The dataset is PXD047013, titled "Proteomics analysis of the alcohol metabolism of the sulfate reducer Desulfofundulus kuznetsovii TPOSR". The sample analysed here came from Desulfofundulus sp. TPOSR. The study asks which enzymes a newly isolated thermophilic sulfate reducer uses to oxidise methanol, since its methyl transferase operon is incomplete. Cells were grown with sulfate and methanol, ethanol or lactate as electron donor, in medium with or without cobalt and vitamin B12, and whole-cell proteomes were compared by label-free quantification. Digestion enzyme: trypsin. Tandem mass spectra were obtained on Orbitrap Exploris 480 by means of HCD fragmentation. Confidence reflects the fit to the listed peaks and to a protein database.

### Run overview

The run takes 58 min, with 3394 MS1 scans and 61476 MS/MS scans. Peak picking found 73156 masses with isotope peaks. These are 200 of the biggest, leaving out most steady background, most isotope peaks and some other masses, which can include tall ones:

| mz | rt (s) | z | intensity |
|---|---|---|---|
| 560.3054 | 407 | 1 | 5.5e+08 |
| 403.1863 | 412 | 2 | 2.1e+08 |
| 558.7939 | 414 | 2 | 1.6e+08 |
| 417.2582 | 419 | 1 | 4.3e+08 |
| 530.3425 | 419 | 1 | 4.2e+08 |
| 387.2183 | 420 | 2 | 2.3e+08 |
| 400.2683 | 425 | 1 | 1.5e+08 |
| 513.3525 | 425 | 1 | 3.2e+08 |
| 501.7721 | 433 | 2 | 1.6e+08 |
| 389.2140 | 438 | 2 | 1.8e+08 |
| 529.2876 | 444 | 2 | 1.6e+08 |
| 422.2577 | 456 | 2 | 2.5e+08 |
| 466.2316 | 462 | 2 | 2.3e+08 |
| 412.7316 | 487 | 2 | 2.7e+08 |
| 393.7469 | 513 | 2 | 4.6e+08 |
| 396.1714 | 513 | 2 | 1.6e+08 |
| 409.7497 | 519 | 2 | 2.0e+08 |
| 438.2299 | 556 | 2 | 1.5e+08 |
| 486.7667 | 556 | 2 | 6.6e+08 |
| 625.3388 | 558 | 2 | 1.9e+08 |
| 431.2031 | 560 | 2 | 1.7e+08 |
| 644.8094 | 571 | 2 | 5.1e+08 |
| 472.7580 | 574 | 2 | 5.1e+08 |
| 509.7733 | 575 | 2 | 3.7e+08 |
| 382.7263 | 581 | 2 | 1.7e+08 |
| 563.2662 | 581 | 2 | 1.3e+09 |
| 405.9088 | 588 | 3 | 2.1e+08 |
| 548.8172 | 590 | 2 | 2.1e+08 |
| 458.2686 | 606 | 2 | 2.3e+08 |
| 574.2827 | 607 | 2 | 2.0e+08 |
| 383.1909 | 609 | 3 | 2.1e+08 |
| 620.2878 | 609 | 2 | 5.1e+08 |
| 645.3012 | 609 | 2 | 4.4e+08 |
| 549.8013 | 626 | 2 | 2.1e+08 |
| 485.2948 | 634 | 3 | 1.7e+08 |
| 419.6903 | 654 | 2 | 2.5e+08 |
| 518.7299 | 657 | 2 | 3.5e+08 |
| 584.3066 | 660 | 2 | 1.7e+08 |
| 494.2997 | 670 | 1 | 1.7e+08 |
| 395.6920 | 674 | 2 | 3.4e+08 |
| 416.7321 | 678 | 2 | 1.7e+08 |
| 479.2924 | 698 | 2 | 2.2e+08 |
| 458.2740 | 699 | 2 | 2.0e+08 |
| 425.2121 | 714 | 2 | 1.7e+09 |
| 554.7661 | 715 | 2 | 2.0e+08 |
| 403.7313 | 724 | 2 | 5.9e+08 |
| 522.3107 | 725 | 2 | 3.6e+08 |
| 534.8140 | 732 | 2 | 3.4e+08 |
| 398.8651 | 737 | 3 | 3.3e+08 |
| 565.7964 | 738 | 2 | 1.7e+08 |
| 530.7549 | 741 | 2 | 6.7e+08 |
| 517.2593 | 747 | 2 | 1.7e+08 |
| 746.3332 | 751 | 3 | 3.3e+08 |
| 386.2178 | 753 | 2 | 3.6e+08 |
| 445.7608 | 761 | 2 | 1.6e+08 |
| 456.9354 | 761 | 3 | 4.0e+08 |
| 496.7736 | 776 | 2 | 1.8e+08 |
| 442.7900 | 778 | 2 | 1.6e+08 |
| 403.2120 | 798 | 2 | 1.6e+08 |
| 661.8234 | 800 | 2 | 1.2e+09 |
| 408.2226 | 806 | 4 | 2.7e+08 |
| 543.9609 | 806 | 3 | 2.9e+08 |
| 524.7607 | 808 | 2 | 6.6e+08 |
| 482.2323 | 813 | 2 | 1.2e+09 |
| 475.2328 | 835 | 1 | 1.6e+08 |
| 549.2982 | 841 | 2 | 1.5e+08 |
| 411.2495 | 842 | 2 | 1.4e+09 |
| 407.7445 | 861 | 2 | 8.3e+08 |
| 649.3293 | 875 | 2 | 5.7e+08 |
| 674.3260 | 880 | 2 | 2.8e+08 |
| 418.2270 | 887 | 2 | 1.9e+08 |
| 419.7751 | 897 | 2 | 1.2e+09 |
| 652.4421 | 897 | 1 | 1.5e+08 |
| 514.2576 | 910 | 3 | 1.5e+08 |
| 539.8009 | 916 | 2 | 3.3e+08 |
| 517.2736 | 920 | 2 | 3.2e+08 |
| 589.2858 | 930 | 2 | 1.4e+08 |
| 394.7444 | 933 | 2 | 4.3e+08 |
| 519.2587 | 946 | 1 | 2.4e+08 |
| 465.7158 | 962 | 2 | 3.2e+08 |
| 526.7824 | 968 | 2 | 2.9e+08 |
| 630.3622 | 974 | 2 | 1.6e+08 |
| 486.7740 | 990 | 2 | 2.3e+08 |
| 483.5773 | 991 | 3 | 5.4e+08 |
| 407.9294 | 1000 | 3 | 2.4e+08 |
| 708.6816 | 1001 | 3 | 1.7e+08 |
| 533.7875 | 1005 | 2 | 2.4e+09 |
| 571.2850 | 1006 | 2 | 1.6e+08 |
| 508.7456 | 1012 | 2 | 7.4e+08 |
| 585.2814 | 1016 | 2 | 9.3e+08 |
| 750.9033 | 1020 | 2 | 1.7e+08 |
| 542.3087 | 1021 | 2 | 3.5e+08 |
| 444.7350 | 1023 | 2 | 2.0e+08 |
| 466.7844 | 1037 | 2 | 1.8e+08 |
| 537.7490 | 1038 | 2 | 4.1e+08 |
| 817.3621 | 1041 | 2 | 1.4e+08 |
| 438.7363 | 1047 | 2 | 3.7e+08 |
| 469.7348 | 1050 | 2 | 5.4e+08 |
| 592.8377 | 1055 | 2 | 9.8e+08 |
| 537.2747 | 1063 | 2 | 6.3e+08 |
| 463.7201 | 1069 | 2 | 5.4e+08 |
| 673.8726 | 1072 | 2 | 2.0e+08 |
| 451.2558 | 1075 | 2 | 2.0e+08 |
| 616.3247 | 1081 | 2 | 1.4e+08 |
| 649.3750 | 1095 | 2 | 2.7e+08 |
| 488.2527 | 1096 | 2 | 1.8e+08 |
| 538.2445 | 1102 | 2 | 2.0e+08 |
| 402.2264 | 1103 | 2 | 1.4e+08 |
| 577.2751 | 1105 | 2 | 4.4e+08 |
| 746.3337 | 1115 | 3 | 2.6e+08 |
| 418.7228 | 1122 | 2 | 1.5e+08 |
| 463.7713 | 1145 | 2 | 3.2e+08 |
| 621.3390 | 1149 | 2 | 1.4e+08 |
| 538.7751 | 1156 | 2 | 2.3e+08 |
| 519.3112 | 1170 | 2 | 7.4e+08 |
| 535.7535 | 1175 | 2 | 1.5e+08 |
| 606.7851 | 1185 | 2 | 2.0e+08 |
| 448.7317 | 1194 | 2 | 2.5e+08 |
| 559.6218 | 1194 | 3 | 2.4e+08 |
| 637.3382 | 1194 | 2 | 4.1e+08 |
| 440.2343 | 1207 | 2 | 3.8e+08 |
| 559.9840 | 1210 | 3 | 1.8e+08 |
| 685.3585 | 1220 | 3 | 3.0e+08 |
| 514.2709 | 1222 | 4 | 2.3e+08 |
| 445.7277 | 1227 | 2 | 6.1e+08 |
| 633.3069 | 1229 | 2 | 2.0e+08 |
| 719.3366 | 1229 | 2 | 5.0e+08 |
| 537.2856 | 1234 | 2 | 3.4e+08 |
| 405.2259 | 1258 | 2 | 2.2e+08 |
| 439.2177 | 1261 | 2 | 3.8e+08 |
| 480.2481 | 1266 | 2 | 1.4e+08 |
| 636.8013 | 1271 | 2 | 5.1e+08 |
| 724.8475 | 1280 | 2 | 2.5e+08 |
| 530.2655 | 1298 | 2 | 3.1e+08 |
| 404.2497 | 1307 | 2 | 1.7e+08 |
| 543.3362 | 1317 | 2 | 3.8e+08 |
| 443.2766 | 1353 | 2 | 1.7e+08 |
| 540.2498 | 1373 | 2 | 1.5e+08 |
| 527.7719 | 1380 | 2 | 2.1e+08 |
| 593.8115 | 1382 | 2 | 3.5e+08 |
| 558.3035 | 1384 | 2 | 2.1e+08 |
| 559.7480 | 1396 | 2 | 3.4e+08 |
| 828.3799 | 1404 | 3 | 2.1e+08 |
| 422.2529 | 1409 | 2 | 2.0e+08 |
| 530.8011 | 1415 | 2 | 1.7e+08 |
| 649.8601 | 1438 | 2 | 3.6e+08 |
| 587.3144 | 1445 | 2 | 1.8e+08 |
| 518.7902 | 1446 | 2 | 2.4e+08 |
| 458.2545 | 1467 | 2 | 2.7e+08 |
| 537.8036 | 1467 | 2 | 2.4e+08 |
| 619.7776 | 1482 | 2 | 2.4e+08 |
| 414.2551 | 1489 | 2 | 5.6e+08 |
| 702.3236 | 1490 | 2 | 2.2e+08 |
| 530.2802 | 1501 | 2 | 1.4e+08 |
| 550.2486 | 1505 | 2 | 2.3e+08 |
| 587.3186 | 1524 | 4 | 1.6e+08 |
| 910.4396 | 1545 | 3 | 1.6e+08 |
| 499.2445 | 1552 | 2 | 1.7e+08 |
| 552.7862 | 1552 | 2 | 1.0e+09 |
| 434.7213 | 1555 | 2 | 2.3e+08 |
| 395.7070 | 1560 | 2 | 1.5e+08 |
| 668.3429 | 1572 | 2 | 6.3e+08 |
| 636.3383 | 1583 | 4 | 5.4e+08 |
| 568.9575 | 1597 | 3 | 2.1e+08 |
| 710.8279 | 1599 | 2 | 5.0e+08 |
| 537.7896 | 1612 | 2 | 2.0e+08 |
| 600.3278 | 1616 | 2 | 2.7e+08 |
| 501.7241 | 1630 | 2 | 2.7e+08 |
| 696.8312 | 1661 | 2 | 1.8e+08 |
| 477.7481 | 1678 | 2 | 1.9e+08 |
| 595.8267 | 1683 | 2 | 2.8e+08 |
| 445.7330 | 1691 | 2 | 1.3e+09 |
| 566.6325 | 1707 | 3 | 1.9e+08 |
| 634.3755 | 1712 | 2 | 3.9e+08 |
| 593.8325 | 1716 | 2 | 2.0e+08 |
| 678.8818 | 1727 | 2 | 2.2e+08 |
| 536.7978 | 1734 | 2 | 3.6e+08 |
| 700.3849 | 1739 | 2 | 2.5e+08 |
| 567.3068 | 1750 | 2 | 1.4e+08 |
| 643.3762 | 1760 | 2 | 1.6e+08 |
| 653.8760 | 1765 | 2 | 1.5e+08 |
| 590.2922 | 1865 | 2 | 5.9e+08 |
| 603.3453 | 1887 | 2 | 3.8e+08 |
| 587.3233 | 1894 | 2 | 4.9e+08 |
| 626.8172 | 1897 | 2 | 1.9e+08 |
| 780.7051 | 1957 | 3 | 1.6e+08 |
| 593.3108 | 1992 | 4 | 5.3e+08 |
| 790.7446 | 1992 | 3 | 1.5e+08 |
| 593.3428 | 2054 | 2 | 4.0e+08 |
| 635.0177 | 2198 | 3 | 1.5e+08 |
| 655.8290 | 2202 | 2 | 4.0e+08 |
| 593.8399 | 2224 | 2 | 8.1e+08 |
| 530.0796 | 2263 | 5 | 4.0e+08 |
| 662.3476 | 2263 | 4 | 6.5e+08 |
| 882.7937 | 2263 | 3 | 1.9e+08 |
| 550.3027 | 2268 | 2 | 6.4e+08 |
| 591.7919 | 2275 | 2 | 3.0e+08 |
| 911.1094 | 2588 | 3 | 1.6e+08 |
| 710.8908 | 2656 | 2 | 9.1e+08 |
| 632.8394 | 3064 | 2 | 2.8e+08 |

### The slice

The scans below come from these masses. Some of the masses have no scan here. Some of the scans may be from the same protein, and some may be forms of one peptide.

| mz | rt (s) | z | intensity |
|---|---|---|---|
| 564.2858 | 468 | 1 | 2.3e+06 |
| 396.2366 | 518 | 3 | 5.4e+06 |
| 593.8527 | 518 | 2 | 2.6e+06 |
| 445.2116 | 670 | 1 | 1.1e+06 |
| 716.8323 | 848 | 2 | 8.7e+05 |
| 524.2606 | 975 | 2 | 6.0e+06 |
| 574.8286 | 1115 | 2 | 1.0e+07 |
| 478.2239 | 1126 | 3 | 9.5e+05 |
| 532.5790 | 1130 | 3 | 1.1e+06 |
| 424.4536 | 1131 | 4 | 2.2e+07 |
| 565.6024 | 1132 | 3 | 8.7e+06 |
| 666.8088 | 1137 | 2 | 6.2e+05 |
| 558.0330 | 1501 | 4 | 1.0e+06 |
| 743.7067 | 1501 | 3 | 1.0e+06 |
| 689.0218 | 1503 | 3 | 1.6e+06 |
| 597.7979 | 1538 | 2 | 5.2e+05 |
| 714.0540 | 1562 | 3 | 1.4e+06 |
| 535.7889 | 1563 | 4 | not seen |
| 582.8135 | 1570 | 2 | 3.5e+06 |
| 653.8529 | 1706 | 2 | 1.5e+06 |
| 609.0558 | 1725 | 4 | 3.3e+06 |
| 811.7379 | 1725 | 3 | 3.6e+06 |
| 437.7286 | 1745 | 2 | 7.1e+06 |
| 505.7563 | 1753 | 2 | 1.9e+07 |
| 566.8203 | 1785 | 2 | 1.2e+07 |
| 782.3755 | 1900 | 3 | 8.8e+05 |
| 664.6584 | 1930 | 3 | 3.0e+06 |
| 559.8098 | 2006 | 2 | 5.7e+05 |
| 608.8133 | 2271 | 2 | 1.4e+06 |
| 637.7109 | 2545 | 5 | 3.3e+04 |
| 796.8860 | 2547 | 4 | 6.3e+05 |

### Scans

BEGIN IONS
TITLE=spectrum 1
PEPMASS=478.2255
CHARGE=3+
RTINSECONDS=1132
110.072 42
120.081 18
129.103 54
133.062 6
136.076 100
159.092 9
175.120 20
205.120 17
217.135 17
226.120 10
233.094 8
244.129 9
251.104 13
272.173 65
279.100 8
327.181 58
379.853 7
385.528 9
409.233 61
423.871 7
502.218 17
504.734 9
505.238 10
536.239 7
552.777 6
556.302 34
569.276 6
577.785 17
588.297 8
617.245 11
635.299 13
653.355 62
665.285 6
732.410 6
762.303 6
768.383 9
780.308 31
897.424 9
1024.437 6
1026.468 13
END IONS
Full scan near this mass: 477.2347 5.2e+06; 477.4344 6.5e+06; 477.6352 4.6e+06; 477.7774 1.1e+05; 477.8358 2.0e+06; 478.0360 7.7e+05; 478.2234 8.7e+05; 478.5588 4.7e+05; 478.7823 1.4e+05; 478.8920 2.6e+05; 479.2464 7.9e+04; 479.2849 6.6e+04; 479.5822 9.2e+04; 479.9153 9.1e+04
Suggested sequence: YDKEEDPFHPR 0.99
Protein: Heterodisulfide reductase (GFC01_12475, A0A6N7ISK2, Desulfofundulus thermobenzoicus)
Marked peaks: 175.120 [y1 +R], 272.173 [y2 +P], 409.233 [y3 +H], 205.120 [y3++], 556.302 [y4 +F], 653.355 [y5 +P], 327.181 [y5++], 768.383 [y6 +D], 897.424 [y7 +E], 1026.468 [y8 +E], 577.785 [y9++ +K], 385.528 [y9+++], 635.299 [y10++ +D], 423.871 [y10+++], 279.100 [b2 +YD], 536.239 [b4 +KE], 665.285 [b5 +E], 780.308 [b6 +D], 1024.437 [b8 +PF], 504.734 [y8-H2O++], 569.276 [y9-NH3++], 762.303 [b6-H2O], 251.104 [a2], 244.129 [internal-DK], 502.218 [internal-DKEE], 110.072 [immonium H], 120.081 [immonium F], 136.076 [immonium Y], 505.238 [y8-H2O++ iso1]

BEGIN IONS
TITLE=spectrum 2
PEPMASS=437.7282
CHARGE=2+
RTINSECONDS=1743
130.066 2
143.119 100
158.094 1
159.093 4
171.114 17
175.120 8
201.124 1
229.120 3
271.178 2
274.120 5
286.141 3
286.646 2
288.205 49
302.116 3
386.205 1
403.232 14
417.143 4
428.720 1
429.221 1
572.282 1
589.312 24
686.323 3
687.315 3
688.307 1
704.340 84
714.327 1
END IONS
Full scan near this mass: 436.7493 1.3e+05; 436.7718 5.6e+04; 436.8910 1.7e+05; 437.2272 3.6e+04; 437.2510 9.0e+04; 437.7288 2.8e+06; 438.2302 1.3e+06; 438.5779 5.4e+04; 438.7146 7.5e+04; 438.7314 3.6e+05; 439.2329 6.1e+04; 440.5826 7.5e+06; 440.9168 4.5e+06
Suggested sequence: GIDWDLR 0.99
Protein: Flavorubredoxin (SAMN02745219_01640, A0A1M6G5M6, Desulfofundulus thermosubterraneus)
Marked peaks: 175.120 [y1 +R], 288.205 [y2 +L], 403.232 [y3 +D], 589.312 [y4 +W], 704.340 [y5 +D], 171.114 [b2 +GI], 286.141 [b3 +D], 158.094 [y1-NH3], 271.178 [y2-NH3], 386.205 [y3-NH3], 572.282 [y4-NH3], 286.646 [y4-NH3++], 686.323 [y5-H2O], 687.315 [y5-NH3], 143.119 [a2], 428.720 [precursor-H2O++], 201.124 [internal-ID-CO], 229.120 [internal-ID], 274.120 [internal-DW-CO], 302.116 [internal-DW], 417.143 [internal-DWD], 159.093 [immonium W]

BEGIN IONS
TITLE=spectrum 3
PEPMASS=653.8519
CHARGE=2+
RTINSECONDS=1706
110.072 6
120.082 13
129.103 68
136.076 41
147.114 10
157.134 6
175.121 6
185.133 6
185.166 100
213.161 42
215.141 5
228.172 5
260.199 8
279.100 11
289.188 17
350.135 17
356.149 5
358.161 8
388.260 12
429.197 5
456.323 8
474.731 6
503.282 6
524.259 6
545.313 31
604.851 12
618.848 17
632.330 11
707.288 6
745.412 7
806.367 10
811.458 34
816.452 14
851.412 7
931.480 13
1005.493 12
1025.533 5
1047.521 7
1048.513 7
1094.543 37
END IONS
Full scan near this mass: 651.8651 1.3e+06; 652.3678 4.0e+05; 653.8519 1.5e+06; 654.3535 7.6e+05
Suggested sequence: VIYDAIEDVKAA 0.99
Protein: Translation initiation factor IF-2 (infB, A0A1M6B4N7, Desulfofundulus thermosubterraneus)
Marked peaks: 289.188 [y3 +KAA], 388.260 [y4 +V], 503.282 [y5 +D], 632.330 [y6 +E], 745.412 [y7 +I], 816.452 [y8 +A], 931.480 [y9 +D], 1094.543 [y10 +Y], 213.161 [b2 +VI], 185.166 [a2], 228.172 [internal-VK], 279.100 [internal-YD], 350.135 [internal-YDA], 358.161 [internal-IED], 136.076 [immonium Y]

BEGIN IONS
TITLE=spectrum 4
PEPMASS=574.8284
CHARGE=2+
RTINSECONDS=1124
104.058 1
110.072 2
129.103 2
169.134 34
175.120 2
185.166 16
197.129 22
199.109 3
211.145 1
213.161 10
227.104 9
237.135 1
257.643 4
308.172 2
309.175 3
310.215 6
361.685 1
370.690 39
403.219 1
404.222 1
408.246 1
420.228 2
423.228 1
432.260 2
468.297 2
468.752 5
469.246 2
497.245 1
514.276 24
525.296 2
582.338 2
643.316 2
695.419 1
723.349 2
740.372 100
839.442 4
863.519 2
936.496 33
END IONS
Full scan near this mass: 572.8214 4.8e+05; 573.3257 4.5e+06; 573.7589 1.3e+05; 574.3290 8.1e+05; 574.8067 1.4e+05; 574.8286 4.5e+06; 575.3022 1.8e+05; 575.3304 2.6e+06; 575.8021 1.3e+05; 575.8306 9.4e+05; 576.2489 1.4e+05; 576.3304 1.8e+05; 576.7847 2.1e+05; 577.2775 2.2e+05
Suggested sequence: VGEPAINPVPR 0.90
Protein: Cobalt-precorrin-5B C(1)-methyltransferase (cbiD, A0A1M6DKW5, Desulfofundulus thermosubterraneus)
Marked peaks: 175.120 [y1 +R], 468.297 [y4 +PVP], 582.338 [y5 +N], 695.419 [y6 +I], 863.519 [y8 +PA], 432.260 [y8++], 525.296 [y10++ +GE], 129.103 [a2]

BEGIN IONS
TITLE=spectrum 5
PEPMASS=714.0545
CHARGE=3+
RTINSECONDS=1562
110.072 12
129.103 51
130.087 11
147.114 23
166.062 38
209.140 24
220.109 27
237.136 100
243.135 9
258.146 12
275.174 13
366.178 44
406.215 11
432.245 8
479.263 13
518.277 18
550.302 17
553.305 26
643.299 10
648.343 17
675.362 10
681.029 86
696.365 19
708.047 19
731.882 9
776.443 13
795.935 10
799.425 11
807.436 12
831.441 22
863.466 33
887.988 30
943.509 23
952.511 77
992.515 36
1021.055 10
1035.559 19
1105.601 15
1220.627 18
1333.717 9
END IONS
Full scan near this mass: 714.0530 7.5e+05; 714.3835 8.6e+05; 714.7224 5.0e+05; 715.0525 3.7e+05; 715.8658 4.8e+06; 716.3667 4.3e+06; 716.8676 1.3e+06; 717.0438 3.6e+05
Suggested sequence: VHELAKELDIESKELMQK 0.99
Protein: Translation initiation factor IF-2 (infB, A0A1M6B4N7, Desulfofundulus thermosubterraneus)
Marked peaks: 147.114 [y1 +K], 275.174 [y2 +Q], 406.215 [y3 +M], 648.343 [y5 +EL], 776.443 [y6 +K], 863.466 [y7 +S], 432.245 [y7++], 992.515 [y8 +E], 1105.601 [y9 +I], 553.305 [y9++], 1220.627 [y10 +D], 1333.717 [y11 +L], 731.882 [y12++ +E], 795.935 [y13++ +K], 831.441 [y14++ +A], 887.988 [y15++ +L], 952.511 [y16++ +E], 1021.055 [y17++ +H], 681.029 [y17+++], 237.136 [b2 +VH], 366.178 [b3 +E], 479.263 [b4 +L], 550.302 [b5 +A], 807.436 [b7 +KE], 1035.559 [b9 +LD], 518.277 [b9++], 129.103 [y1-H2O], 130.087 [y1-NH3], 258.146 [y2-NH3], 943.509 [y16-H2O++], 209.140 [a2], 708.047 [precursor-H2O+++], 243.135 [internal-EL], 110.072 [immonium H]

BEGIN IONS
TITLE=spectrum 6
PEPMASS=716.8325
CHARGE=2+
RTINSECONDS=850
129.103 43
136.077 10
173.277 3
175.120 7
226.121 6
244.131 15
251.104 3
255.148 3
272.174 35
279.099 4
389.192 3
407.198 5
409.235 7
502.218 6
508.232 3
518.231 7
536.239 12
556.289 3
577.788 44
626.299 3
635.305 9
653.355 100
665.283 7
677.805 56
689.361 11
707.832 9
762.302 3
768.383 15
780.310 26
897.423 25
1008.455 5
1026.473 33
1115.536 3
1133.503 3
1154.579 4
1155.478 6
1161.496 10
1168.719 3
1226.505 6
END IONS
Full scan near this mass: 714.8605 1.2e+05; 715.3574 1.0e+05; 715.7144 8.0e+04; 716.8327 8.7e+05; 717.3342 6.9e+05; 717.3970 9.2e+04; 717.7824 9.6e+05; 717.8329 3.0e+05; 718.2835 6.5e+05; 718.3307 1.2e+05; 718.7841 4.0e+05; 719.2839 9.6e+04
The same neutral mass as scan 1, at another charge, but 5 min earlier. Recurring here: that scan's y2, y3, y5, y6, y7, y8, y9++ and y10++.
Suggested sequence: YDKEEDPFHPR 0.99
Protein: Heterodisulfide reductase (GFC01_12475, A0A6N7ISK2, Desulfofundulus thermobenzoicus)
Marked peaks: 175.120 [y1 +R], 272.174 [y2 +P], 409.235 [y3 +H], 653.355 [y5 +PF], 768.383 [y6 +D], 897.423 [y7 +E], 1026.473 [y8 +E], 1154.579 [y9 +K], 577.788 [y9++], 635.305 [y10++ +D], 279.099 [b2 +YD], 407.198 [b3 +K], 536.239 [b4 +E], 665.283 [b5 +E], 780.310 [b6 +D], 1161.496 [b9 +PFH], 255.148 [y2-NH3], 1008.455 [y8-H2O], 626.299 [y10-H2O++], 518.231 [b4-H2O], 762.302 [b6-H2O], 251.104 [a2], 1133.503 [a9], 707.832 [precursor-H2O++], 244.131 [internal-DK], 502.218 [internal-DKEE], 136.077 [immonium Y]

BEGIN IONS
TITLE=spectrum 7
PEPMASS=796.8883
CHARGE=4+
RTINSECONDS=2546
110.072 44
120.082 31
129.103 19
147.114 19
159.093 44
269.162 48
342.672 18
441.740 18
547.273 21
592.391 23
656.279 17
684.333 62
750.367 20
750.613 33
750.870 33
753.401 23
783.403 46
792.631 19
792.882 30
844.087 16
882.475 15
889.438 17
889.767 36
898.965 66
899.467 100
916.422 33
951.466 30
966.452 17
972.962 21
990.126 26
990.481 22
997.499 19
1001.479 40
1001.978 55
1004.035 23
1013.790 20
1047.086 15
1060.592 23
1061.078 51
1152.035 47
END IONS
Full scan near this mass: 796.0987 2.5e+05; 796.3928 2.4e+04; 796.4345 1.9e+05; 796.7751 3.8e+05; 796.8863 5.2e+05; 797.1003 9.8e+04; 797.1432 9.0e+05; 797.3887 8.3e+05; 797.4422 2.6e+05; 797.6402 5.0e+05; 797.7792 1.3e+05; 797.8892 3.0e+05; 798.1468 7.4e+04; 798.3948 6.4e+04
Suggested sequence: DAFGQHIASIERFDDELGWDVVHEEAAK 0.90
Protein: Flavorubredoxin (SAMN02745219_01640, A0A1M6G5M6, Desulfofundulus thermosubterraneus)
Marked peaks: 147.114 [y1 +K], 547.273 [y5], 684.333 [y6 +H], 342.672 [y6++], 783.403 [y7 +V], 882.475 [y8 +V], 441.740 [y8++], 997.499 [y9 +D], 889.438 [y23+++], 750.367 [y26++++ +FGQ], 656.279 [b6], 916.422 [b16++], 972.962 [b17++ +L], 1001.479 [b18++ +G], 1152.035 [b20++ +WD], 129.103 [y1-H2O], 792.631 [precursor-NH3++++], 110.072 [immonium H], 120.082 [immonium F], 159.093 [immonium W], 750.613 [y26++++ iso1], 750.870 [y26++++ iso2], 792.882 [precursor-NH3++++ iso1], 889.767 [y23+++ iso1], 1001.978 [b18++ iso1]

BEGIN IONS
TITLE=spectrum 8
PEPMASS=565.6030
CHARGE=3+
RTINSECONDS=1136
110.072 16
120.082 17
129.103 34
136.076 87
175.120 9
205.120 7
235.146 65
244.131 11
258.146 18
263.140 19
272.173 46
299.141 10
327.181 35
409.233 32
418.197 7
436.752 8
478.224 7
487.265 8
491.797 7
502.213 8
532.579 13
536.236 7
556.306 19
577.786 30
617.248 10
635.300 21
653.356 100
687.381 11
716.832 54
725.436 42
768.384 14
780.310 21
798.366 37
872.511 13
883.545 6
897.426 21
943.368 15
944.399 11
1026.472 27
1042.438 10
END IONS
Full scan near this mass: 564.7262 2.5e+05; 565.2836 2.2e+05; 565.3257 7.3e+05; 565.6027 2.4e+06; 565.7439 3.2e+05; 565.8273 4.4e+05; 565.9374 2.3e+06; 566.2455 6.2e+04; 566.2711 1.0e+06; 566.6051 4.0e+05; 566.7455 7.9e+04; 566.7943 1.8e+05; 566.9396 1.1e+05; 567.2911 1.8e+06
Relative to scan 1, this peptide measures about 262.13 Da heavier. Recurring here: that scan's y4, y5, y5++, y6, y7, y8, y9++ and y10++. Shifted by that mass: scan 1's b4 to 798.366 (b6 here), b6 to 1042.438 (b8 here).
Suggested sequence: VYYDKEEDPFHPR 0.99
Protein: Heterodisulfide reductase (GFC01_12475, A0A6N7ISK2, Desulfofundulus thermobenzoicus)
Marked peaks: 175.120 [y1 +R], 272.173 [y2 +P], 409.233 [y3 +H], 205.120 [y3++], 556.306 [y4 +F], 653.356 [y5 +P], 327.181 [y5++], 768.384 [y6 +D], 897.426 [y7 +E], 1026.472 [y8 +E], 577.786 [y9++ +K], 635.300 [y10++ +D], 716.832 [y11++ +Y], 478.224 [y11+++], 532.579 [y12+++ +Y], 263.140 [b2 +VY], 798.366 [b6], 1042.438 [b8 +ED], 235.146 [a2], 244.131 [internal-DK], 258.146 [internal-KE], 536.236 [internal-YDKE], 110.072 [immonium H], 120.082 [immonium F], 136.076 [immonium Y]

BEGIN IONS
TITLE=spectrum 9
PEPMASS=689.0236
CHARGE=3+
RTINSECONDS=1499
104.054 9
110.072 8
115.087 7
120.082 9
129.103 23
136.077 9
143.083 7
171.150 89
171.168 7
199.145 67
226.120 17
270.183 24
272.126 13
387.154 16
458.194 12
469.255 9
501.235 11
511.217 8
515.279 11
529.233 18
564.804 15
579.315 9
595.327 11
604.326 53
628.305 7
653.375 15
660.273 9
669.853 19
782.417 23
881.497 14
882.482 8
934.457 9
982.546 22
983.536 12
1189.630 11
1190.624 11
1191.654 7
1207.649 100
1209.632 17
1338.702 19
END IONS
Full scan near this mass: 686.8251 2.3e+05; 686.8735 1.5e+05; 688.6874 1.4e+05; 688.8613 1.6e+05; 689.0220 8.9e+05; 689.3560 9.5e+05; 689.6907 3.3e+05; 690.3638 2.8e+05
Suggested sequence: VVAADDGVMPQTVEAINHAK 0.99
Protein: Translation initiation factor IF-2 (infB, A0A1M6B4N7, Desulfofundulus thermosubterraneus)
Marked peaks: 469.255 [y4], 653.375 [y6 +AI], 782.417 [y7 +E], 881.497 [y8 +V], 982.546 [y9 +T], 1207.649 [y11 +PQ], 604.326 [y11++], 1338.702 [y12 +M], 669.853 [y12++], 199.145 [b2 +VV], 270.183 [b3 +A], 628.305 [b7], 129.103 [y1-H2O], 1189.630 [y11-H2O], 1190.624 [y11-NH3], 595.327 [y11-H2O++], 171.150 [a2], 115.087 [internal-AA-CO], 143.083 [internal-AA], 226.120 [internal-PQ], 272.126 [internal-DGV], 387.154 [internal-DDGV], 104.054 [immonium M], 110.072 [immonium H]

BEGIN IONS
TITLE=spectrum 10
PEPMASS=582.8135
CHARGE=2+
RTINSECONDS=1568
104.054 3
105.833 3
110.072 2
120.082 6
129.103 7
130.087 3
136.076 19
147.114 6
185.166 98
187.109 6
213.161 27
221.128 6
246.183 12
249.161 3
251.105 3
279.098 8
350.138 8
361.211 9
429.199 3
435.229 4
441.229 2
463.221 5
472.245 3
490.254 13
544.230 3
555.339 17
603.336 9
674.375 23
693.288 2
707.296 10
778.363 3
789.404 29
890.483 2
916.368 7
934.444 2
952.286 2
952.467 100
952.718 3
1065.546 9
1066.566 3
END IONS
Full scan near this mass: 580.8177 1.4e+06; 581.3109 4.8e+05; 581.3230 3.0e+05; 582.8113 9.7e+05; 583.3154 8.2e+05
Relative to scan 3, this peptide measures about 142.08 Da lighter. The peaks in common include that scan's b2. Moved by the same mass: scan 3's y3 to 147.114 (y1 here), y4 to 246.183 (y2 here), y5 to 361.211 (y3 here), y6 to 490.254 (y4 here), y7 to 603.336 (y5 here).
Suggested sequence: VIYDAIEDVK 0.99
Protein: Translation initiation factor IF-2 (infB, A0A1M6B4N7, Desulfofundulus thermosubterraneus)
Marked peaks: 147.114 [y1 +K], 246.183 [y2 +V], 361.211 [y3 +D], 490.254 [y4 +E], 603.336 [y5 +I], 674.375 [y6 +A], 789.404 [y7 +D], 952.467 [y8 +Y], 1065.546 [y9 +I], 213.161 [b2 +VI], 129.103 [y1-H2O], 130.087 [y1-NH3], 472.245 [y4-H2O], 185.166 [a2], 251.105 [internal-YD-CO], 279.098 [internal-YD], 350.138 [internal-YDA], 429.199 [internal-DAIE], 463.221 [internal-IYDA], 136.076 [immonium Y]

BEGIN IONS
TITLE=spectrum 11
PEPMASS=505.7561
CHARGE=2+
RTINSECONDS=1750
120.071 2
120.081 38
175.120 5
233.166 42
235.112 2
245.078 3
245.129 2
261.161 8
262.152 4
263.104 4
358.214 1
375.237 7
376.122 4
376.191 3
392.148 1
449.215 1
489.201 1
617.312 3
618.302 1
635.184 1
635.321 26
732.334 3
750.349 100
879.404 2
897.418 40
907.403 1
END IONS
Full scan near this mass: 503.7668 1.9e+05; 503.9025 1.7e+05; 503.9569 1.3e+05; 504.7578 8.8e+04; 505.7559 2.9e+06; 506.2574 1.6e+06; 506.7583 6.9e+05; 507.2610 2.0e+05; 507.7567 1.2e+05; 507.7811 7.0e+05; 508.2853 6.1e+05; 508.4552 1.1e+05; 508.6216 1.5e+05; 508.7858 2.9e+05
Suggested sequence: LFDEMLSR 0.99
Protein: Flavorubredoxin (SAMN02745219_01640, A0A1M6G5M6, Desulfofundulus thermosubterraneus)
Marked peaks: 175.120 [y1 +R], 262.152 [y2 +S], 375.237 [y3 +L], 635.321 [y5 +EM], 750.349 [y6 +D], 897.418 [y7 +F], 449.215 [y7++], 261.161 [b2 +LF], 376.191 [b3 +D], 358.214 [y3-NH3], 617.312 [y5-H2O], 732.334 [y6-H2O], 879.404 [y7-H2O], 233.166 [a2], 245.078 [internal-DE], 263.104 [internal-FD], 376.122 [internal-DEM], 392.148 [internal-FDE], 489.201 [internal-DEML], 120.081 [immonium F]

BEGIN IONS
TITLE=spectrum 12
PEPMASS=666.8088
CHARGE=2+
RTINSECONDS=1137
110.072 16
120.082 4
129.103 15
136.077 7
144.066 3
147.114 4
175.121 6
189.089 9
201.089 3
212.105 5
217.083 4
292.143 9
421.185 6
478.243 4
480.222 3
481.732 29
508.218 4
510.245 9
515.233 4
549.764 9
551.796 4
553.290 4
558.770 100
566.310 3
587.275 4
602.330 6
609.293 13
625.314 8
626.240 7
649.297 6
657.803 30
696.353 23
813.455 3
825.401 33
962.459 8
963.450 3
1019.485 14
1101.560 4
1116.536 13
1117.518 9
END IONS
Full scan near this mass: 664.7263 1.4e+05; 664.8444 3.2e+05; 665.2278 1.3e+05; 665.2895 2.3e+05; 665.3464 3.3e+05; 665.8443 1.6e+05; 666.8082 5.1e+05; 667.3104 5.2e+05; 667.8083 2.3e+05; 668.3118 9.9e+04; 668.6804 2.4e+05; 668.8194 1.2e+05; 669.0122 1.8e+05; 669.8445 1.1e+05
Suggested sequence: DTPGHEAFTAMR 0.99
Protein: Translation initiation factor IF-2 (infB, A0A1M6B4N7, Desulfofundulus thermosubterraneus)
Marked peaks: 175.121 [y1 +R], 478.243 [y4 +TAM], 625.314 [y5 +F], 696.353 [y6 +A], 825.401 [y7 +E], 962.459 [y8 +H], 481.732 [y8++], 1019.485 [y9 +G], 510.245 [y9++], 1116.536 [y10 +P], 558.770 [y10++], 609.293 [y11++ +T], 217.083 [b2 +DT], 508.218 [b5 +PGH], 549.764 [y10-H2O++], 189.089 [a2], 480.222 [a5], 657.803 [precursor-H2O++], 201.089 [internal-EA], 292.143 [internal-PGH], 421.185 [internal-PGHE], 110.072 [immonium H], 120.082 [immonium F]

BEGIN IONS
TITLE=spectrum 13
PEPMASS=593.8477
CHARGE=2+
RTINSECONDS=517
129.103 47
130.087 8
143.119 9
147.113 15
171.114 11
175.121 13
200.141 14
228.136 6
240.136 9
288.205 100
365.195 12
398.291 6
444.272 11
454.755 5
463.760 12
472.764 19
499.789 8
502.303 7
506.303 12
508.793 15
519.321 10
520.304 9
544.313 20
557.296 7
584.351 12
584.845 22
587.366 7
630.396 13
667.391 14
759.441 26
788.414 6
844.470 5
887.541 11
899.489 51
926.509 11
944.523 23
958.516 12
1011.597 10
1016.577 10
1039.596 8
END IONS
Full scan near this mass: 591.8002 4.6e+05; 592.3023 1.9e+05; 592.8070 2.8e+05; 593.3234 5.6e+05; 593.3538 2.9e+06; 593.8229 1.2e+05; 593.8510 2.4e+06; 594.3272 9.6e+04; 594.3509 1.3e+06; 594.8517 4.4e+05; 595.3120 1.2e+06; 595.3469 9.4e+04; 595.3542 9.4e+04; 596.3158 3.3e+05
Suggested sequence: VAEKEKVDIR 0.99
Protein: Translation initiation factor IF-2 (infB, A0A1M6B4N7, Desulfofundulus thermosubterraneus)
Marked peaks: 175.121 [y1 +R], 288.205 [y2 +I], 502.303 [y4 +VD], 630.396 [y5 +K], 759.441 [y6 +E], 887.541 [y7 +K], 444.272 [y7++], 1016.577 [y8 +E], 508.793 [y8++], 544.313 [y9++ +A], 171.114 [b2 +VA], 557.296 [b5 +EKE], 899.489 [b8 +KVD], 499.789 [y8-H2O++], 143.119 [a2], 584.845 [precursor-H2O++]

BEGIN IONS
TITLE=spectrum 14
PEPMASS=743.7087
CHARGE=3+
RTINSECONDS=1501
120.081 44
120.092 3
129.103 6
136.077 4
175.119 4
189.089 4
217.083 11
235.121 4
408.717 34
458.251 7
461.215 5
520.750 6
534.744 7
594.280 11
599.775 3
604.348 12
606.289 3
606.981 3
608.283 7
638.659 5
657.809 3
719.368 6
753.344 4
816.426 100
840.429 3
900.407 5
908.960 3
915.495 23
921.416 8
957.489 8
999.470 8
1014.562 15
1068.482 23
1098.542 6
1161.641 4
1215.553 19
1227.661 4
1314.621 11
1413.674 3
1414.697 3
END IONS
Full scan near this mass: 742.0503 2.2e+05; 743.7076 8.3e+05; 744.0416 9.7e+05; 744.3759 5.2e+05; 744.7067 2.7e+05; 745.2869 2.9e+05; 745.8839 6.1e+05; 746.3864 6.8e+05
Suggested sequence: SEVPHAGDQFFVVPDEKTAR 0.99
Protein: Translation initiation factor IF-2 (infB, A0A1M6B4N7, Desulfofundulus thermosubterraneus)
Marked peaks: 175.119 [y1 +R], 604.348 [y5], 719.368 [y6 +D], 816.426 [y7 +P], 408.717 [y7++], 915.495 [y8 +V], 458.251 [y8++], 1014.562 [y9 +V], 1161.641 [y10 +F], 840.429 [y15++], 908.960 [y16++ +H], 957.489 [y17++ +P], 638.659 [y17+++], 217.083 [b2 +SE], 921.416 [b9], 461.215 [b9++], 1068.482 [b10 +F], 534.744 [b10++], 1215.553 [b11 +F], 608.283 [b11++], 1314.621 [b12 +V], 657.809 [b12++], 1413.674 [b13 +V], 599.775 [b11-NH3++], 189.089 [a2], 235.121 [internal-PH], 120.081 [immonium F]

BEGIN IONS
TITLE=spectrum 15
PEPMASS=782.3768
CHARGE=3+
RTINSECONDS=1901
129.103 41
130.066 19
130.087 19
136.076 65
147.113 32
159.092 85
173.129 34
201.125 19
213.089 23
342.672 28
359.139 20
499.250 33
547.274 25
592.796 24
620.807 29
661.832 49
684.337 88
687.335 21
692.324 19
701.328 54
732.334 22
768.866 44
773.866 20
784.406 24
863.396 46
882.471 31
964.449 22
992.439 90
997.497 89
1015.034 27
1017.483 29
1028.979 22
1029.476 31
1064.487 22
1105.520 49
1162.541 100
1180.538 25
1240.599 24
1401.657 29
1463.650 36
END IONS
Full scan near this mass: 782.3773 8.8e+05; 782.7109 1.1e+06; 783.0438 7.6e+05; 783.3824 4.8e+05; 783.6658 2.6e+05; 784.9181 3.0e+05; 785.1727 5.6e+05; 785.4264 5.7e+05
Against scan 7, this peptide measures about 839.42 Da lighter. Recurring here: that scan's y1, y5, y6, y6++, y8 and y9. Moved by the same mass, divided by the ion's charge: that scan's b20++ to 732.334 (b12++ here).
Suggested sequence: SIERFDDELGWDVVHEEAAK 0.99
Protein: Flavorubredoxin (SAMN02745219_01640, A0A1M6G5M6, Desulfofundulus thermosubterraneus)
Marked peaks: 147.113 [y1 +K], 547.274 [y5], 684.337 [y6 +H], 342.672 [y6++], 882.471 [y8 +VV], 997.497 [y9 +D], 499.250 [y9++], 1240.599 [y11 +GW], 620.807 [y11++], 201.125 [b2 +SI], 863.396 [b7], 992.439 [b8 +E], 1105.520 [b9 +L], 1162.541 [b10 +G], 1463.650 [b12 +WD], 732.334 [b12++], 964.449 [b16++], 1028.979 [b17++ +E], 1064.487 [b18++ +A], 129.103 [y1-H2O], 130.087 [y1-NH3], 173.129 [a2], 359.139 [internal-GWD], 159.092 [immonium W], 1029.476 [b17++ iso1]

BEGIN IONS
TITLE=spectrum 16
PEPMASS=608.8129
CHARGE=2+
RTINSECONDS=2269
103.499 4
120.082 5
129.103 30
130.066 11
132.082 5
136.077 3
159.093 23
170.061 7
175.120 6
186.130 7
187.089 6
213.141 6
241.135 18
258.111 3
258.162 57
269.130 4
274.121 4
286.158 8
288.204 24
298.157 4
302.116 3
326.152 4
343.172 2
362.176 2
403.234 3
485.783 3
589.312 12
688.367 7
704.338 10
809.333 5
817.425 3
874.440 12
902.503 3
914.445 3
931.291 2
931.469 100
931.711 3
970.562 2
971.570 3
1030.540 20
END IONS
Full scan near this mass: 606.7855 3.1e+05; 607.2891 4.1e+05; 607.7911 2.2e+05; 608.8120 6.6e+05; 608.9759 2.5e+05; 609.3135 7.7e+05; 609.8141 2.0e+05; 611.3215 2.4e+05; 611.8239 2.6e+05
Against scan 2, this peptide measures about 342.17 Da heavier. The peaks in common include scan 2's y1, y2, y3, y4 and y5.
Suggested sequence: WVGGIDWDLR 0.99
Protein: Flavorubredoxin (SAMN02745219_01640, A0A1M6G5M6, Desulfofundulus thermosubterraneus)
Marked peaks: 175.120 [y1 +R], 288.204 [y2 +L], 403.234 [y3 +D], 589.312 [y4 +W], 704.338 [y5 +D], 817.425 [y6 +I], 874.440 [y7 +G], 931.469 [y8 +G], 1030.540 [y9 +V], 286.158 [b2 +WV], 914.445 [y8-NH3], 258.162 [a2], 274.121 [internal-DW-CO], 302.116 [internal-DW], 159.093 [immonium W]

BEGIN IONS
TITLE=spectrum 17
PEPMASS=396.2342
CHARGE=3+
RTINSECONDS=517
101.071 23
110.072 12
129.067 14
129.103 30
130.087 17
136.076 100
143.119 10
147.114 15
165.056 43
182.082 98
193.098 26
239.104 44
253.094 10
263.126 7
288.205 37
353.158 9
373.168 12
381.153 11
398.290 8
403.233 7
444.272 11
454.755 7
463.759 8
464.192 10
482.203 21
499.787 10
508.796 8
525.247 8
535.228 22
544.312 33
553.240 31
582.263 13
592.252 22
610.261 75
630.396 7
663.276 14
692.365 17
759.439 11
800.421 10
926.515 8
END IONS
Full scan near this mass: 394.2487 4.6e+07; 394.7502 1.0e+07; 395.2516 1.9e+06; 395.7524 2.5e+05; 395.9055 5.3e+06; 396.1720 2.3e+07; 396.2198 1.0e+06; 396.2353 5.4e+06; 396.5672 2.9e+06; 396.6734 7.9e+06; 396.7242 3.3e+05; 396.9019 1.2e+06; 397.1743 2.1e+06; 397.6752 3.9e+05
Same neutral mass as scan 13, at another charge and at about the same time. Recurring here: scan 13's y2, y5, y6, y7++, y8++ and y9++.
Suggested sequence: VAEKEKVDIR 0.99
Protein: Translation initiation factor IF-2 (infB, A0A1M6B4N7, Desulfofundulus thermosubterraneus)
Marked peaks: 288.205 [y2 +IR], 403.233 [y3 +D], 630.396 [y5 +KV], 759.439 [y6 +E], 444.272 [y7++ +K], 508.796 [y8++ +E], 544.312 [y9++ +A], 499.787 [y8-H2O++], 143.119 [a2]

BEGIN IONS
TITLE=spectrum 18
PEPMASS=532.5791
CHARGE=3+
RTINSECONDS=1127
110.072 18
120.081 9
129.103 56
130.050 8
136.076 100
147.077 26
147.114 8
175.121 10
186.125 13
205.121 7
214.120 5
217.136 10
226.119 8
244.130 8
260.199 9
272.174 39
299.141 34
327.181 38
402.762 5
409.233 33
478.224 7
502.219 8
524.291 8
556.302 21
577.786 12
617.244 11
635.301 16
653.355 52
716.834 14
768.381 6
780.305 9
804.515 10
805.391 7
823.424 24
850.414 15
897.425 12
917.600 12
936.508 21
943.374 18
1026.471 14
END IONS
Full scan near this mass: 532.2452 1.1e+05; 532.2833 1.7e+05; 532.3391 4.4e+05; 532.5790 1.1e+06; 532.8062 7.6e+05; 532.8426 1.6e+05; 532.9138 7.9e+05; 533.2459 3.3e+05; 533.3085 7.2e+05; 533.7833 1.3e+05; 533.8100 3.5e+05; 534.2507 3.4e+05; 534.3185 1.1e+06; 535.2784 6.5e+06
Against scan 8, this peptide measures about 99.07 Da lighter. The peaks in common include scan 8's y5++, y6, y7, y8, y9++, y10++, y11++ and y11+++. Shifted by that mass: that scan's b8 to 943.374 (b7 here).
Suggested sequence: YYDKEEDPFHPR 0.99
Protein: Heterodisulfide reductase (GFC01_12475, A0A6N7ISK2, Desulfofundulus thermobenzoicus)
Marked peaks: 175.121 [y1 +R], 272.174 [y2 +P], 409.233 [y3 +H], 205.121 [y3++], 556.302 [y4 +F], 653.355 [y5 +P], 327.181 [y5++], 768.381 [y6 +D], 897.425 [y7 +E], 1026.471 [y8 +E], 577.786 [y9++ +K], 635.301 [y10++ +D], 716.834 [y11++ +Y], 478.224 [y11+++], 943.374 [b7], 299.141 [a2], 244.130 [internal-DK], 502.219 [internal-DKEE], 110.072 [immonium H], 120.081 [immonium F], 136.076 [immonium Y]

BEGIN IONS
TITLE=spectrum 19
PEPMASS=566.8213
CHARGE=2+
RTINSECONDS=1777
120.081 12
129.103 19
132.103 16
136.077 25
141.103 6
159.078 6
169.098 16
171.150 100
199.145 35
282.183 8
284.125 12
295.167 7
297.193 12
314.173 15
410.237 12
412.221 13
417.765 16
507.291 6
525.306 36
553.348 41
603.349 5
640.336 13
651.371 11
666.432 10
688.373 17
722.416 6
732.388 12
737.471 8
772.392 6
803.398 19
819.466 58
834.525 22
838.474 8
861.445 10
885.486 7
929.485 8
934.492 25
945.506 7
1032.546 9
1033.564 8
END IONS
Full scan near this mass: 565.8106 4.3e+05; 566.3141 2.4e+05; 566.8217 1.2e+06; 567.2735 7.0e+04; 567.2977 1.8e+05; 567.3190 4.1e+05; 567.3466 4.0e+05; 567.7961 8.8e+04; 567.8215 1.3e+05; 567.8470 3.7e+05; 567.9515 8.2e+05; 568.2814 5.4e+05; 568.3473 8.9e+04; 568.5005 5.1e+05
Suggested sequence: VVDPAKIDYL 0.99
Protein: Flavorubredoxin (SAMN02745219_01640, A0A1M6G5M6, Desulfofundulus thermosubterraneus)
Marked peaks: 132.103 [y1 +L], 295.167 [y2 +Y], 651.371 [y5 +KID], 722.416 [y6 +A], 819.466 [y7 +P], 410.237 [y7++], 934.492 [y8 +D], 1033.564 [y9 +V], 199.145 [b2 +VV], 314.173 [b3 +D], 838.474 [b8], 171.150 [a2], 141.103 [internal-PA-CO], 169.098 [internal-PA], 284.125 [internal-DPA], 297.193 [internal-PAK], 412.221 [internal-DPAK], 525.306 [internal-PAKID], 688.373 [internal-PAKIDY], 136.077 [immonium Y]

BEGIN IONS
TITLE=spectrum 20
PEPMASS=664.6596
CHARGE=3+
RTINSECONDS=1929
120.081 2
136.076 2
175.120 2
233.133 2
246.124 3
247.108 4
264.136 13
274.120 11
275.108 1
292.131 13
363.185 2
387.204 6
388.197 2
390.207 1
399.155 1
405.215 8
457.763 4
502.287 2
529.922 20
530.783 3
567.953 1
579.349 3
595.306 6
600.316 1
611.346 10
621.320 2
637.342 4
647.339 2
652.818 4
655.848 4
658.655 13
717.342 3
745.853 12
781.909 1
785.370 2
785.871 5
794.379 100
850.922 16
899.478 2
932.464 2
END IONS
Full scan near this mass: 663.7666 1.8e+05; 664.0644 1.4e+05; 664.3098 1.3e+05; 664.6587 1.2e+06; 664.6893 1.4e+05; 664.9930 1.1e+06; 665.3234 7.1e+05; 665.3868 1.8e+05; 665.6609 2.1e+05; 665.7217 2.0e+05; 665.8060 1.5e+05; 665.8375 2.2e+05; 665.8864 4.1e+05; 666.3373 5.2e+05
Suggested sequence: QYIPGEDELEAVREMGR 0.99
Protein: Flavorubredoxin (SAMN02745219_01640, A0A1M6G5M6, Desulfofundulus thermosubterraneus)
Marked peaks: 175.120 [y1 +R], 363.185 [y3 +MG], 530.783 [y9++], 595.306 [y10++ +E], 652.818 [y11++ +D], 717.342 [y12++ +E], 745.853 [y13++ +G], 794.379 [y14++ +P], 529.922 [y14+++], 850.922 [y15++ +I], 292.131 [b2 +QY], 405.215 [b3 +I], 785.370 [y14-H2O++], 785.871 [y14-NH3++], 274.120 [b2-H2O], 387.204 [b3-H2O], 264.136 [a2], 658.655 [precursor-H2O+++], 399.155 [internal-PGED], 136.076 [immonium Y]

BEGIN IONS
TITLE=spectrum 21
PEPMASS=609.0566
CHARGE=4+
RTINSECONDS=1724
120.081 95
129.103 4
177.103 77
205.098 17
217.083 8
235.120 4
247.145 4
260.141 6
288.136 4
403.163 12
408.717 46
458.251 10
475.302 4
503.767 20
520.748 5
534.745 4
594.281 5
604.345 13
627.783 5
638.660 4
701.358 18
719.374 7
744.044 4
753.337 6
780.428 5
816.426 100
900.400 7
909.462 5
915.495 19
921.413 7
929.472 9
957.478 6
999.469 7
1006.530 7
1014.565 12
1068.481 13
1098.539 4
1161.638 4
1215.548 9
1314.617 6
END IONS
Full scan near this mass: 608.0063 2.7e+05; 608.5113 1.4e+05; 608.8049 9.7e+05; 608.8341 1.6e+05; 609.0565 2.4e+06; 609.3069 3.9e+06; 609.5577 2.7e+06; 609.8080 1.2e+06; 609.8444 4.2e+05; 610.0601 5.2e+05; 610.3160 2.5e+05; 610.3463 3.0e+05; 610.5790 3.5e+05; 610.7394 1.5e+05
Relative to scan 14, the neutral mass is about 204.09 Da heavier. The peaks in common include that scan's y7, y7++, y8, y8++, y9, y10, y17++ and y17+++.
Suggested sequence: GFSEVPHAGDQFFVVPDEKTAR 0.90
Protein: Translation initiation factor IF-2 (infB, A0A1M6B4N7, Desulfofundulus thermosubterraneus)
Marked peaks: 475.302 [y4], 604.345 [y5 +E], 719.374 [y6 +D], 816.426 [y7 +P], 408.717 [y7++], 915.495 [y8 +V], 458.251 [y8++], 1014.565 [y9 +V], 1161.638 [y10 +F], 957.478 [y17++], 638.660 [y17+++], 205.098 [b2 +GF], 701.358 [y6-H2O], 403.163 [b4-H2O], 627.783 [b12-H2O++], 177.103 [a2], 217.083 [internal-SE], 235.120 [internal-PH], 247.145 [internal-FV], 120.081 [immonium F]

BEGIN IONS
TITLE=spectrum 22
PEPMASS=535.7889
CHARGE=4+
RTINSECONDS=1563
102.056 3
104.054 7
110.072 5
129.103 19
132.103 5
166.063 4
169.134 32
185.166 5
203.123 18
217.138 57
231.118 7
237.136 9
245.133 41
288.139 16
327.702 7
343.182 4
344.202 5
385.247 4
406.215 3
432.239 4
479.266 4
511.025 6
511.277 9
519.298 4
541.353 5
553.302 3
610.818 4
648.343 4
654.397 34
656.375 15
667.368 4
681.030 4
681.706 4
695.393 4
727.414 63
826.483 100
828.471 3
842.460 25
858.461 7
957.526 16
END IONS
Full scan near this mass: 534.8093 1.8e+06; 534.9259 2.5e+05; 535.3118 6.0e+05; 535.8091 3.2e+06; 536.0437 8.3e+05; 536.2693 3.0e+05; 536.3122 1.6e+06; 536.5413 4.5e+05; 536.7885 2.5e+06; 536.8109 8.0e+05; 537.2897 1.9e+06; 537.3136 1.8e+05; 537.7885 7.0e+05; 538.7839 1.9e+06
The same neutral mass as scan 5, at another charge and at about the same time. The peaks in common include that scan's b2, b4, y3, y5, y7++, y9++ and y17+++.
Suggested sequence: VHELAKELDIESKELMQK 0.90
Protein: Translation initiation factor IF-2 (infB, A0A1M6B4N7, Desulfofundulus thermosubterraneus)
Marked peaks: 406.215 [y3 +MQK], 519.298 [y4 +L], 648.343 [y5 +E], 432.239 [y7++ +SK], 553.302 [y9++ +IE], 610.818 [y10++ +D], 681.030 [y17+++], 511.025 [y17++++], 237.136 [b2 +VH], 479.266 [b4 +EL], 129.103 [y1-H2O], 102.056 [immonium E], 104.054 [immonium M], 110.072 [immonium H], 511.277 [y17++++ iso1]

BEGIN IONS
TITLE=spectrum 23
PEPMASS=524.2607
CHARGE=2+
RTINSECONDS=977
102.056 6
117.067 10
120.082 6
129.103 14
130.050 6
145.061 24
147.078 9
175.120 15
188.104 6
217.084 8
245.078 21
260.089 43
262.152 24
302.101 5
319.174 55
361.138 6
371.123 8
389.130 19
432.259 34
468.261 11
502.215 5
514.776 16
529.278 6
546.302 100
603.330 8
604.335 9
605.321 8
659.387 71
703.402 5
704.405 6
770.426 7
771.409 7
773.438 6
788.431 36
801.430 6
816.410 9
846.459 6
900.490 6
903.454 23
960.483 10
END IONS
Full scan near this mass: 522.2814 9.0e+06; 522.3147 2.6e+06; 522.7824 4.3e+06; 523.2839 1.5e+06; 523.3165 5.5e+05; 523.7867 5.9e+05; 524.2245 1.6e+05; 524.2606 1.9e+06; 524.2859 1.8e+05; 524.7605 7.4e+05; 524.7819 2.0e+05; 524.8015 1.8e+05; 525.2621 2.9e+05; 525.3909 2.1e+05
Suggested sequence: SGDELNIGSR 0.99
Protein: Flavorubredoxin (SAMN02745219_01640, A0A1M6G5M6, Desulfofundulus thermosubterraneus)
Marked peaks: 175.120 [y1 +R], 262.152 [y2 +S], 319.174 [y3 +G], 432.259 [y4 +I], 546.302 [y5 +N], 659.387 [y6 +L], 788.431 [y7 +E], 903.454 [y8 +D], 960.483 [y9 +G], 145.061 [b2 +SG], 260.089 [b3 +D], 389.130 [b4 +E], 502.215 [b5 +L], 529.278 [y5-NH3], 770.426 [y7-H2O], 771.409 [y7-NH3], 371.123 [b4-H2O], 117.067 [a2], 361.138 [a4], 217.084 [internal-DE-CO], 245.078 [internal-DE], 302.101 [internal-GDE], 102.056 [immonium E]

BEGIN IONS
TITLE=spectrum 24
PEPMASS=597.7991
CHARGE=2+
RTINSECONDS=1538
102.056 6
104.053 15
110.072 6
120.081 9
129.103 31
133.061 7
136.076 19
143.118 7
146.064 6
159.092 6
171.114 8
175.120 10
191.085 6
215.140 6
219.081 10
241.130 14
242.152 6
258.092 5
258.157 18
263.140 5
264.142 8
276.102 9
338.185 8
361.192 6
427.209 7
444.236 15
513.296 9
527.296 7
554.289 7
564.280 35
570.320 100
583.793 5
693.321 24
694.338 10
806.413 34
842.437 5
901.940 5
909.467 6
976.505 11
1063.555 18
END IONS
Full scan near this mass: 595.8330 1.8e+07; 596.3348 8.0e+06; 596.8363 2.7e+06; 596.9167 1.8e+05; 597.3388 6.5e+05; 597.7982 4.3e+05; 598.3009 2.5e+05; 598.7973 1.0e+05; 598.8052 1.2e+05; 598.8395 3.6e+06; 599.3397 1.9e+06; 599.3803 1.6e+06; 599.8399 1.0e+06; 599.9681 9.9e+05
Suggested sequence: MSGLLEPEYR 0.99
Protein: Translation initiation factor IF-2 (infB, A0A1M6B4N7, Desulfofundulus thermosubterraneus)
Marked peaks: 175.120 [y1 +R], 338.185 [y2 +Y], 564.280 [y4 +PE], 693.321 [y5 +E], 806.413 [y6 +L], 976.505 [y8 +GL], 1063.555 [y9 +S], 219.081 [b2 +MS], 276.102 [b3 +G], 258.092 [b3-H2O], 191.085 [a2], 102.056 [immonium E], 104.053 [immonium M], 136.076 [immonium Y]

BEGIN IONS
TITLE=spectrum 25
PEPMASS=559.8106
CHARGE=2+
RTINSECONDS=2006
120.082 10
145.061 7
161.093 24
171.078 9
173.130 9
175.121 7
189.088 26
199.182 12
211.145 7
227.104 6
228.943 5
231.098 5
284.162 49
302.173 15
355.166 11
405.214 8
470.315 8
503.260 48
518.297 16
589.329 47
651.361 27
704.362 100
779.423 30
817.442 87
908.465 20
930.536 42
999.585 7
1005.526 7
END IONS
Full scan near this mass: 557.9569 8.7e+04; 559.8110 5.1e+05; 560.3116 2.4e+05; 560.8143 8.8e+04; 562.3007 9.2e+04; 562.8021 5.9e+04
Suggested sequence: TSLLDAIRET 0.99
Protein: Translation initiation factor IF-2 (infB, A0A1M6B4N7, Desulfofundulus thermosubterraneus)
Marked peaks: 405.214 [y3 +RET], 518.297 [y4 +I], 589.329 [y5 +A], 704.362 [y6 +D], 817.442 [y7 +L], 930.536 [y8 +L], 189.088 [b2 +TS], 302.173 [b3 +L], 231.098 [y2-H2O], 171.078 [b2-H2O], 284.162 [b3-H2O], 161.093 [a2]

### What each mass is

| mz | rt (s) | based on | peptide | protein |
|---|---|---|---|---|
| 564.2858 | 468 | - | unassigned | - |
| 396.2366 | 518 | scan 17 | VAEKEKVDIR | infB |
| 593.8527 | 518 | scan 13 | VAEKEKVDIR | infB |
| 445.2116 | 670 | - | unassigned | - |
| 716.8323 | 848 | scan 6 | YDKEEDPFHPR | Heterodisulfide reductase (A0A6N7ISK2) |
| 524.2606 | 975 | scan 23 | SGDELNIGSR | Flavorubredoxin (A0A1M6G5M6) |
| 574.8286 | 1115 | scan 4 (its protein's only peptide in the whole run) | VGEPAINPVPR | cbiD (rests on one peptide) |
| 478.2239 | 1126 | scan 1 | YDKEEDPFHPR | Heterodisulfide reductase (A0A6N7ISK2) |
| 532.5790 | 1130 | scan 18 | YYDKEEDPFHPR | Heterodisulfide reductase (A0A6N7ISK2) |
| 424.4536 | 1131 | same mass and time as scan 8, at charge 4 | VYYDKEEDPFHPR | Heterodisulfide reductase (A0A6N7ISK2) |
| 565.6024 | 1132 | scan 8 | VYYDKEEDPFHPR | Heterodisulfide reductase (A0A6N7ISK2) |
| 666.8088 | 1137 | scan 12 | DTPGHEAFTAMR | infB |
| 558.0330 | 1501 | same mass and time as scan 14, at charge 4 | SEVPHAGDQFFVVPDEKTAR | infB |
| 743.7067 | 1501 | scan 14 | SEVPHAGDQFFVVPDEKTAR | infB |
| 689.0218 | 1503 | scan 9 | VVAADDGVMPQTVEAINHAK | infB |
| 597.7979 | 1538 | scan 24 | MSGLLEPEYR | infB |
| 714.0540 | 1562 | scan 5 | VHELAKELDIESKELMQK | infB |
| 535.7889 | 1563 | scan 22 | VHELAKELDIESKELMQK | infB |
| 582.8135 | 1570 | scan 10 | VIYDAIEDVK | infB |
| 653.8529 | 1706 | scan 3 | VIYDAIEDVKAA | infB |
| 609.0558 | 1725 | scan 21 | GFSEVPHAGDQFFVVPDEKTAR | infB |
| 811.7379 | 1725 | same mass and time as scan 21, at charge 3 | GFSEVPHAGDQFFVVPDEKTAR | infB |
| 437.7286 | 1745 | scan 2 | GIDWDLR | Flavorubredoxin (A0A1M6G5M6) |
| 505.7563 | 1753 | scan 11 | LFDEMLSR | Flavorubredoxin (A0A1M6G5M6) |
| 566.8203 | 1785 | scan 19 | VVDPAKIDYL | Flavorubredoxin (A0A1M6G5M6) |
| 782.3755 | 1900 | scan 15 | SIERFDDELGWDVVHEEAAK | Flavorubredoxin (A0A1M6G5M6) |
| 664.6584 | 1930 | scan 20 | QYIPGEDELEAVREMGR | Flavorubredoxin (A0A1M6G5M6) |
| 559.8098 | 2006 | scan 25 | TSLLDAIRET | infB |
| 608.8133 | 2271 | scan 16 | WVGGIDWDLR | Flavorubredoxin (A0A1M6G5M6) |
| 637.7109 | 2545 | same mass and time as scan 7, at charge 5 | DAFGQHIASIERFDDELGWDVVHEEAAK | Flavorubredoxin (A0A1M6G5M6) |
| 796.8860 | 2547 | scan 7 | DAFGQHIASIERFDDELGWDVVHEEAAK | Flavorubredoxin (A0A1M6G5M6) |

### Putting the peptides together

- Scans 1, 6, 8 and 18: 3 peptides of Heterodisulfide reductase (GFC01_12475, A0A6N7ISK2, Desulfofundulus thermobenzoicus). These scans cover residues 162-174 of its 296 residues.
- Scans 2, 7, 11, 15, 16, 19, 20 and 23: 8 peptides of Flavorubredoxin (SAMN02745219_01640, A0A1M6G5M6, Desulfofundulus thermosubterraneus). These scans cover residues 12-21, 54-61, 65-74, 124-133, 163-190 and 368-384 of its 390 residues.
- Scans 3, 5, 9, 10, 12, 13, 14, 17, 21, 22, 24 and 25: 10 peptides of Translation initiation factor IF-2 (infB, A0A1M6B4N7, Desulfofundulus thermosubterraneus). These scans cover residues 6-23, 365-374, 404-415, 428-447, 590-611, 718-727 and 731-752 of its 851 residues.